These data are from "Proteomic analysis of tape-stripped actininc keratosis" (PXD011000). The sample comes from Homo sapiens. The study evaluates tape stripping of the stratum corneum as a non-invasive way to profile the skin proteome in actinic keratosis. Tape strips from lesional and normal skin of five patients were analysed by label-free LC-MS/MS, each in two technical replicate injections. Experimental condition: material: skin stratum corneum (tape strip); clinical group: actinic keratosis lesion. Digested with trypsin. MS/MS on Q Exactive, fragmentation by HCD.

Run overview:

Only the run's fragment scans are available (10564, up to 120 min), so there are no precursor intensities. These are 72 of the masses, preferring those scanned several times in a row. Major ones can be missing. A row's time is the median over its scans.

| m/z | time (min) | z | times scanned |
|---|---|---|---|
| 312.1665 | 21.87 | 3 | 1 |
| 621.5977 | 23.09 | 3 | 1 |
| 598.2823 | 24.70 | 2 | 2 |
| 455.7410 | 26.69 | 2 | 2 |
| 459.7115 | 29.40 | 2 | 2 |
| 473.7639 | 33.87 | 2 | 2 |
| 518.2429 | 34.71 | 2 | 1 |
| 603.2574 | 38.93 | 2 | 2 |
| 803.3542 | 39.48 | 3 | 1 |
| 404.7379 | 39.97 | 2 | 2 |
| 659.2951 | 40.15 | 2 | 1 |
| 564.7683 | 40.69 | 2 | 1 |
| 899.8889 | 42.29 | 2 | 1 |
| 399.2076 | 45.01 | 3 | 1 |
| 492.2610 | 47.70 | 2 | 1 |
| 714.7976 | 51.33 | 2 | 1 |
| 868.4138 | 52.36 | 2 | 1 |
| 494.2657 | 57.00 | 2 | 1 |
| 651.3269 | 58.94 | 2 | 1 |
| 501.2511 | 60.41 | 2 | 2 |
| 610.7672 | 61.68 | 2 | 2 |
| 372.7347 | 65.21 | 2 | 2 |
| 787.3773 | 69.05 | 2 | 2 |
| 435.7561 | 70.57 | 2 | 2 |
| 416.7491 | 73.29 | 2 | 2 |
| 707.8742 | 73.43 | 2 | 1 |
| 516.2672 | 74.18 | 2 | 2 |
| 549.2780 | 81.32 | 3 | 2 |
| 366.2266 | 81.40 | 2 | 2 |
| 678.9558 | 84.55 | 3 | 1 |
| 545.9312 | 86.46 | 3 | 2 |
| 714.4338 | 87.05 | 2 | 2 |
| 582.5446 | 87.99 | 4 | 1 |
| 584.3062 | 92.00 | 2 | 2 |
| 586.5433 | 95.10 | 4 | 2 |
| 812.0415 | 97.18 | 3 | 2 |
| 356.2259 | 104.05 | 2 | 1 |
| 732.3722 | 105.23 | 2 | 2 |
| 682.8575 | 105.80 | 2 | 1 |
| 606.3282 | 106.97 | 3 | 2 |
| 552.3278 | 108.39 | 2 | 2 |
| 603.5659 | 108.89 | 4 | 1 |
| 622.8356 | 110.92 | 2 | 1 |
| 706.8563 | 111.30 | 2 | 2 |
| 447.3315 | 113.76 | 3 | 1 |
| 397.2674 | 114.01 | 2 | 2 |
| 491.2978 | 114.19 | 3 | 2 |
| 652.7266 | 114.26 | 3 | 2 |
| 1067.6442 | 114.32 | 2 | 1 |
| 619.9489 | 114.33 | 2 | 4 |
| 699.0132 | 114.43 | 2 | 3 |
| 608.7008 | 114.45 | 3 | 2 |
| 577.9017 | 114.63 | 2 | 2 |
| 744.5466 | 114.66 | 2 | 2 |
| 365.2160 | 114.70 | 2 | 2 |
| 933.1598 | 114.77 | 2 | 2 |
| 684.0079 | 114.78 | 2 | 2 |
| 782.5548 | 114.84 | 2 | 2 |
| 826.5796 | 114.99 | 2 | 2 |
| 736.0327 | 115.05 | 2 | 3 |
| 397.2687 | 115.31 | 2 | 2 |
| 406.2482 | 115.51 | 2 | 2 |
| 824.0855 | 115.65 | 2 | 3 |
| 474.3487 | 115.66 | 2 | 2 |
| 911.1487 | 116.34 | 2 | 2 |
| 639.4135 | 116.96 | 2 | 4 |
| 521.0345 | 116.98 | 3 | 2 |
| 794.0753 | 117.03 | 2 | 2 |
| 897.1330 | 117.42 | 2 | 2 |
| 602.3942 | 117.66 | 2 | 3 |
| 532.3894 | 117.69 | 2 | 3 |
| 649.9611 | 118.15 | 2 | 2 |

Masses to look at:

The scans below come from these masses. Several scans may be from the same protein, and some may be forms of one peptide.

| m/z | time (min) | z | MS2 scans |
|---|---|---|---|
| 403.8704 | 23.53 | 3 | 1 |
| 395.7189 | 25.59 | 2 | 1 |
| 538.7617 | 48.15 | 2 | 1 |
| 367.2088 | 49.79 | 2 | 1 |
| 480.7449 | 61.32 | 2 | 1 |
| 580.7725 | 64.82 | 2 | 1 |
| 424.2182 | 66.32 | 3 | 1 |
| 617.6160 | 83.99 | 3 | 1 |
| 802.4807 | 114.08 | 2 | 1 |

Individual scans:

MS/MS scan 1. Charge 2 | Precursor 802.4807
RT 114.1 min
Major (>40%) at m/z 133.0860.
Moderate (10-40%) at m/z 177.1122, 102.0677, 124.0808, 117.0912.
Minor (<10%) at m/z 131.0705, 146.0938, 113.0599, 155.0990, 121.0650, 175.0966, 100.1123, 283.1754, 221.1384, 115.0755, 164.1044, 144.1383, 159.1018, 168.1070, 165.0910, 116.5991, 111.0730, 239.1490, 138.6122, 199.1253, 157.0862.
Identified fragments: no ion series assigned
Peptide call: unassigned

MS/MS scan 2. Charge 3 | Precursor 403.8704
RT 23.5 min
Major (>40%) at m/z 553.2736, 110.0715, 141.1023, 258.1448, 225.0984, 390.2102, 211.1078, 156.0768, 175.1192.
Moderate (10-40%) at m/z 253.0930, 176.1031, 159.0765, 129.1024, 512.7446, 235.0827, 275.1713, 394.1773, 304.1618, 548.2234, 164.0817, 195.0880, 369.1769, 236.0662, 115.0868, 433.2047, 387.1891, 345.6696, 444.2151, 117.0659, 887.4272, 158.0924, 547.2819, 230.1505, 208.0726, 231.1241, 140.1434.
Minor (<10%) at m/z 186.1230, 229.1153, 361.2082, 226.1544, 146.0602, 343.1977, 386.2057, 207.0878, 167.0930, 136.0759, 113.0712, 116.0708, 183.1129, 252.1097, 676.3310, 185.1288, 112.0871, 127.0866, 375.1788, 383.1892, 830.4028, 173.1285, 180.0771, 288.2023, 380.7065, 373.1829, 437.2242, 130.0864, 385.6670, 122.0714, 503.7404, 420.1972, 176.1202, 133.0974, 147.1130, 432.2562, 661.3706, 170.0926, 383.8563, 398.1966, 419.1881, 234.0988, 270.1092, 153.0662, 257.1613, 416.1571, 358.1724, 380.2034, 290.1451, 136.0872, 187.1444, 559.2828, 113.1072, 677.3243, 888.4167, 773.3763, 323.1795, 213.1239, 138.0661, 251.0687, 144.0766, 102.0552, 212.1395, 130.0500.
Identified fragments:
* 102.06 = Imm-E
* 110.07 = Imm-H
* 112.09 = Imm-R-NH3
* 158.09 = y_1-NH3
* 175.12 = y_1
* 176.12 = y_1 M+1
* 186.12 = b_1
* 252.11 = int HGG
* 304.16 = y_2
* 323.18 = b_2
* 380.20 = b_3
* 387.19 = y_6^2+
* 398.20 = parent-NH3^3+
* 420.20 = b_4-NH3
* 433.20 = y_3
* 437.22 = b_4
* 444.22 = y_8^2+
* 503.74 = y_9-H2O^2+
* 512.74 = y_9^2+
* 548.22 = y_4
* 676.33 = y_5
* 773.38 = y_6
* 830.40 = y_7
* 887.43 = y_8
* 888.42 = b_8-H2O
Peptide call: (cam)-KHGGPKDEER (confidence 50%) / K(cam)HGGPKDEER (confidence 15%) / KH(cam)GGPKDEER (confidence 10%)
Source protein: Superoxide dismutase [Cu-Zn] (SOD1, P00441), if the peptide is right

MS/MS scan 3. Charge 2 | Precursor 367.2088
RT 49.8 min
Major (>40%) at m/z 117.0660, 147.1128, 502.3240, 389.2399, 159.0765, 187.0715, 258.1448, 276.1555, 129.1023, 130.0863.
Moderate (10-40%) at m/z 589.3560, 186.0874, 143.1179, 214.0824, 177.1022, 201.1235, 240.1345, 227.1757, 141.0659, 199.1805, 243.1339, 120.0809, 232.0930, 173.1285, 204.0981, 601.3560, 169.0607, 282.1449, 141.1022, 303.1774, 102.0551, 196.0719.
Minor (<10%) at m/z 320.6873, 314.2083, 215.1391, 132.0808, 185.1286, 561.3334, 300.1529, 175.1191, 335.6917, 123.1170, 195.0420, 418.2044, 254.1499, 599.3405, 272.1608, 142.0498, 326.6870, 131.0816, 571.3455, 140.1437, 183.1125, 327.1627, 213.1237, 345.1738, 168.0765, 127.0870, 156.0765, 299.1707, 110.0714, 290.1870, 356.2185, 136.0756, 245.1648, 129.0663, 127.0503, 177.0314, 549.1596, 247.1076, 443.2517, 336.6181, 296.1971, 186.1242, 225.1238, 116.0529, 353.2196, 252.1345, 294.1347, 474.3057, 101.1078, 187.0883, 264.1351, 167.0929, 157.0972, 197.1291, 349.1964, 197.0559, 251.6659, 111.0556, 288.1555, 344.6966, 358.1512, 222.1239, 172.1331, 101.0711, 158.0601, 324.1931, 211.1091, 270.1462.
Identified fragments:
* 101.11 = Imm-K
* 102.06 = Imm-E
* 129.10 = y_1-H2O
* 130.09 = y_1-NH3
* 131.08 = a_2
* 141.07 = b_2-H2O
* 147.11 = y_1
* 159.08 = b_2
* 240.13 = b_3-H2O
* 258.14 = b_3
* 276.16 = y_2
* 327.16 = b_4-H2O
* 345.17 = b_4
* 389.24 = y_3
Peptide call: TGVSLEK (confidence 70%) / VTGSLEK (confidence 5%)
Source protein: DENN domain-containing protein 5A (DENND5A, Q6IQ26), if the peptide is right

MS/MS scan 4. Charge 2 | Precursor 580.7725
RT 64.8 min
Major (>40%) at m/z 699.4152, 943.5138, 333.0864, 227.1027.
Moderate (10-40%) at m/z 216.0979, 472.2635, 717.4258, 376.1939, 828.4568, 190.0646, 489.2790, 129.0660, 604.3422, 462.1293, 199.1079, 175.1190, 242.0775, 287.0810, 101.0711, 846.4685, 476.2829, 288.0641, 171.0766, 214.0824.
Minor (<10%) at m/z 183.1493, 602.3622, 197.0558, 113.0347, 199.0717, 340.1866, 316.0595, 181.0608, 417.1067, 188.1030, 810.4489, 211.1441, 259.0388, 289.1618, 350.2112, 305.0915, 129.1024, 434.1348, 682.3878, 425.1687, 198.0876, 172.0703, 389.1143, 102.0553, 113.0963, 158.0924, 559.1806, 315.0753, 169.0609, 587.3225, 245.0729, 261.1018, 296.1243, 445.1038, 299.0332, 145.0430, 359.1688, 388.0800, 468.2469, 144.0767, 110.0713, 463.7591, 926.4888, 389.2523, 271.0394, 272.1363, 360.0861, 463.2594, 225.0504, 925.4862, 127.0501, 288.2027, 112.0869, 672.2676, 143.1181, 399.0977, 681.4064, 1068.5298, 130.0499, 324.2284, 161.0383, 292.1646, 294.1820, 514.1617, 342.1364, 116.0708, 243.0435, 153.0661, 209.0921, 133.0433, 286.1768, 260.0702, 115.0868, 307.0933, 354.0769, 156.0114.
Identified fragments:
* 102.06 = Imm-E
* 112.09 = Imm-R-NH3
* 133.04 = Imm-C(cam)
* 158.09 = y_1-NH3
* 175.12 = y_1
* 190.06 = a_1
* 272.14 = y_2-NH3
* 289.16 = y_2
* 305.09 = a_2
* 315.08 = b_2-H2O
* 324.23 = int PIL
* 333.09 = b_2
* 340.19 = int EPI
* 350.21 = y_6^2+
* 359.17 = y_3-NH3
* 376.19 = y_3
* 434.13 = a_3
* 462.13 = b_3
* 489.28 = y_4
* 559.18 = b_4
* 602.36 = y_5
* 672.27 = b_5
* 681.41 = y_6-H2O
* 682.39 = y_6-NH3
* 699.42 = y_6
* 810.45 = y_7-H2O
* 828.46 = y_7
Peptide call: (cam)-C(cam)DEPILSNR (confidence 75%) / C(cam)D(cam)EPILSNR (confidence 15%)
Source protein: Phosphatidylethanolamine-binding protein 1 (PEBP1, P30086)

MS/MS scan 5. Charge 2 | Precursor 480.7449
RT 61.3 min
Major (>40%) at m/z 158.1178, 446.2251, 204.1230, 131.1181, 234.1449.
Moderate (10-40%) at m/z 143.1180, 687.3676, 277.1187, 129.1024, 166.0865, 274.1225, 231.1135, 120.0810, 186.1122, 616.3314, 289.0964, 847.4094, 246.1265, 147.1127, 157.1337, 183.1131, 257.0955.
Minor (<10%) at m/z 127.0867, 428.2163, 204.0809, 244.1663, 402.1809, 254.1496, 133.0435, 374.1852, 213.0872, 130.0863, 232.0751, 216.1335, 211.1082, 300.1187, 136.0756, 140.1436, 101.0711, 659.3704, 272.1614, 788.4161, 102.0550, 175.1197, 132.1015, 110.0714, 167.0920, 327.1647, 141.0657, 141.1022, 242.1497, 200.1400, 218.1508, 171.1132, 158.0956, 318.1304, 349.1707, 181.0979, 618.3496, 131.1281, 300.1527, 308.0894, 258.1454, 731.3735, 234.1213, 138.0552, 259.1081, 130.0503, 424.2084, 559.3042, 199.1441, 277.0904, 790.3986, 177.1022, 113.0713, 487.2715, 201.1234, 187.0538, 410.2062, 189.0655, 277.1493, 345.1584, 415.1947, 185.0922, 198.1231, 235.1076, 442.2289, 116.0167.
Identified fragments:
* 129.10 = y_1-H2O
* 130.09 = y_1-NH3
* 133.04 = Imm-C(cam)
* 147.11 = y_1
* 216.13 = y_2-H2O
* 234.14 = y_2
* 242.15 = int AGI
* 246.13 = a_2
* 274.12 = b_2
* 289.10 = int C(cam)AG
* 300.12 = int PDS
* 300.15 = y_6-NH3^2+
* 345.16 = b_3
* 349.17 = y_3
* 374.19 = a_4
* 402.18 = b_4
* 415.19 = y_8-H2O^2+
* 428.22 = y_4-H2O
* 446.23 = y_4
* 559.30 = y_5
* 616.33 = y_6
* 687.37 = y_7
Peptide call: LC(cam)AGIPDSK (confidence 99%)
Source protein: Kallikrein-7 (KLK7, P49862)

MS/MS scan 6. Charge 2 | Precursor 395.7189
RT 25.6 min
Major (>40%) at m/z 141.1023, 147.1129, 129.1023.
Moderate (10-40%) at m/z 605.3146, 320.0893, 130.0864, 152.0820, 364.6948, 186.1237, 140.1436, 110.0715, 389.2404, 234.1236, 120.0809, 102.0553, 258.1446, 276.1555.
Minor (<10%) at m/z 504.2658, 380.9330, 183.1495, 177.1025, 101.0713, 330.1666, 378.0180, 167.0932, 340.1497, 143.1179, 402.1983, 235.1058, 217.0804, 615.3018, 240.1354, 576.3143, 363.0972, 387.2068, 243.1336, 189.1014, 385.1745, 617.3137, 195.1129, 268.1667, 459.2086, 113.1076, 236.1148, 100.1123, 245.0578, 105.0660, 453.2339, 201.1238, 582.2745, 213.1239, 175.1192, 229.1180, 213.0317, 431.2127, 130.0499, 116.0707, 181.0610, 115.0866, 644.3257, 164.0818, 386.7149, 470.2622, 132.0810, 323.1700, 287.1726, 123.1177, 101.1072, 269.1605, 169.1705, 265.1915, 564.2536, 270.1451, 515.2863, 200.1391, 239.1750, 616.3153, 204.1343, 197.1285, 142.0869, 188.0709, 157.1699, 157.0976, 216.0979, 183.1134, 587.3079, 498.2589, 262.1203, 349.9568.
Identified fragments: no ion series assigned
Peptide call: unassigned

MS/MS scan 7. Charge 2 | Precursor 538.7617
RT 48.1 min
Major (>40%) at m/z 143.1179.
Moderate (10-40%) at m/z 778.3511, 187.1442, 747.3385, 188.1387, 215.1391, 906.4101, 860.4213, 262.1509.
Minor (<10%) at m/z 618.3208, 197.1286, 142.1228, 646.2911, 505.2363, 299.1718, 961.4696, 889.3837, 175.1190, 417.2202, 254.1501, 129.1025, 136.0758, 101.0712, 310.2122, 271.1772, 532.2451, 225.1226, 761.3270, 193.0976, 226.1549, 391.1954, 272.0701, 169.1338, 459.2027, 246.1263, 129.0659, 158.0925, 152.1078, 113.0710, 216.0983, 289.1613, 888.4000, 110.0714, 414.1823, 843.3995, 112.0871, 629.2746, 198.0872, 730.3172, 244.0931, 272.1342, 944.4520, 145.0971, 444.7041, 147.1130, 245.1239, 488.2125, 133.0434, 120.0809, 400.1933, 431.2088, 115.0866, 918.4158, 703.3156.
Identified fragments:
* 101.07 = Imm-Q
* 112.09 = Imm-R-NH3
* 133.04 = Imm-C(cam)
* 143.12 = a_1
* 158.09 = y_1-NH3
* 175.12 = y_1
* 216.10 = int NE-CO
* 244.09 = int NE
* 245.12 = y_2-NH3
* 262.15 = y_2
* 271.18 = a_2
* 299.17 = b_2
* 391.20 = y_3
* 431.21 = a_3
* 444.70 = y_7-H2O^2+
* 459.20 = b_3
* 488.21 = y_4-NH3
* 505.24 = y_4
* 618.32 = y_5
* 761.33 = y_6-NH3
* 778.35 = y_6
* 888.40 = y_7-H2O
* 889.38 = y_7-NH3
* 906.41 = y_7
Peptide call: (cam)-LQC(cam)LNESR (confidence 90%)
Source protein: PITH domain-containing protein 1 (PITHD1, Q9GZP4)

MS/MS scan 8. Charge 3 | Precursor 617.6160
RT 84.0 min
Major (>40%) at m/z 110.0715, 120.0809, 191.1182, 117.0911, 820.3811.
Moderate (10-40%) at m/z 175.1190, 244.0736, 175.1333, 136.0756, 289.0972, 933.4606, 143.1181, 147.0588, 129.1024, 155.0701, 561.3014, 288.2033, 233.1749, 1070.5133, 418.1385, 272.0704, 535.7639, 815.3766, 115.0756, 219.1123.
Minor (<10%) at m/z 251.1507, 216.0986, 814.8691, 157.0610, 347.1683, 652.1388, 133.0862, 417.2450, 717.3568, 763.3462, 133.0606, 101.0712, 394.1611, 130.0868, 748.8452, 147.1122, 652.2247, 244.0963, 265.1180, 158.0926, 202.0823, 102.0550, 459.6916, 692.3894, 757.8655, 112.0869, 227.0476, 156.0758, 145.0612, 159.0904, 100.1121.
Identified fragments:
* 102.06 = Imm-E
* 110.07 = Imm-H
* 112.09 = Imm-R-NH3
* 136.08 = Imm-Y
* 145.06 = int GS
* 147.06 = a_1
* 158.09 = y_1-NH3
* 175.12 = y_1
* 251.15 = int HL
* 265.12 = int YT
* 272.07 = b_2-NH3
* 289.10 = b_2
* 347.17 = y_3
* 394.16 = int EYT
* 418.14 = b_3
* 459.69 = b_7^2+
* 535.76 = y_10^2+
* 561.30 = y_5
* 717.36 = y_13^2+
* 763.35 = y_7
* 820.38 = y_8
* 933.46 = y_9
* 1070.51 = y_10
Peptide call: (carb)-MNEYTVHLGSDTLGDR (confidence 75%)
Source protein: Kallikrein-7 (KLK7, P49862), if the peptide is right

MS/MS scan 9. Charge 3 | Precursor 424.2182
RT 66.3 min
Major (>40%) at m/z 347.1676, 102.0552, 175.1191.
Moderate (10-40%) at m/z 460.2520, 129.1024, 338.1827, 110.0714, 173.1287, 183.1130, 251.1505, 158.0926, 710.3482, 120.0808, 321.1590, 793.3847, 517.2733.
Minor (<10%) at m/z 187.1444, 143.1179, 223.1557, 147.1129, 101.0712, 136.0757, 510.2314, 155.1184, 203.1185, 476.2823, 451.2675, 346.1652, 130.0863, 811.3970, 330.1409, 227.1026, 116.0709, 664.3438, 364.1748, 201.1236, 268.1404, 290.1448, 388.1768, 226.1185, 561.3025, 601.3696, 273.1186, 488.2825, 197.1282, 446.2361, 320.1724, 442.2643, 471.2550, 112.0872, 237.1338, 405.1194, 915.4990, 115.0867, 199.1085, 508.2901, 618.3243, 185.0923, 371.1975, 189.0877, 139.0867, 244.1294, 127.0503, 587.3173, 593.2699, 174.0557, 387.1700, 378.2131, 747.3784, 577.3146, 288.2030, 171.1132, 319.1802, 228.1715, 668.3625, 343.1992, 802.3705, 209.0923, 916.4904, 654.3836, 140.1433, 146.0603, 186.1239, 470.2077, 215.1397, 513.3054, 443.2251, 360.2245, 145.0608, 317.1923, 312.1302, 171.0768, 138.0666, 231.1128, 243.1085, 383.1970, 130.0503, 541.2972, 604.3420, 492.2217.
Identified fragments:
* 110.07 = Imm-H
* 112.09 = Imm-R-NH3
* 127.05 = int GS-H2O
* 143.12 = int LG-CO
* 145.06 = int GS
* 158.09 = y_1-NH3
* 171.11 = int LG
* 173.13 = a_2
* 175.12 = y_1
* 183.11 = b_2-H2O
* 187.14 = int TL-CO
* 197.13 = int TL-H2O
* 201.12 = b_2
* 215.14 = int TL
* 223.16 = int HL-CO
* 237.13 = int VH
* 251.15 = int HL
* 273.12 = y_2-NH3
* 290.14 = y_2
* 320.17 = b_3-H2O
* 330.14 = y_3-NH3
* 338.18 = b_3
* 347.17 = y_3
* 443.23 = y_4-NH3
* 451.27 = b_4
* 460.25 = y_4
* 508.29 = b_5
* 561.30 = y_5
* 577.31 = b_6-H2O
* 710.35 = b_7
* 793.38 = b_8-H2O
* 802.37 = y_8-H2O
* 811.40 = b_8
Peptide call: TVHLGSDTLGDR (confidence 99%)
Source protein: Kallikrein-7 (KLK7, P49862)

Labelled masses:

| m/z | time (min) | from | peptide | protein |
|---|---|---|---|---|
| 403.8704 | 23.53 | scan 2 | (cam)-KHGGPKDEER (uncertain) | SOD1, if the peptide is right |
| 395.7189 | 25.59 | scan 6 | not assigned | - |
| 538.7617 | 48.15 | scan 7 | (cam)-LQC(cam)LNESR | PITHD1 |
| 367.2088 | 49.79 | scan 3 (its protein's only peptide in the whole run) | TGVSLEK (uncertain) | DENND5A, if the peptide is right (rests on one peptide) |
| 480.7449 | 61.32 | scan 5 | LC(cam)AGIPDSK | KLK7 |
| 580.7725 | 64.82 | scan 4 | (cam)-C(cam)DEPILSNR (site uncertain) | PEBP1 |
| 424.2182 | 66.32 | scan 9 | TVHLGSDTLGDR | KLK7 |
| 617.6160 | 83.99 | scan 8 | (carb)-MNEYTVHLGSDTLGDR (uncertain) | KLK7, if the peptide is right |
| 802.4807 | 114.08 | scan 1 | not assigned | - |

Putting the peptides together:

- Scans 5 and 9: 2 peptides of Kallikrein-7 (KLK7, P49862). These scans cover residues 77-88 and 189-197 of its 253 residues. Scan 8 may belong here too.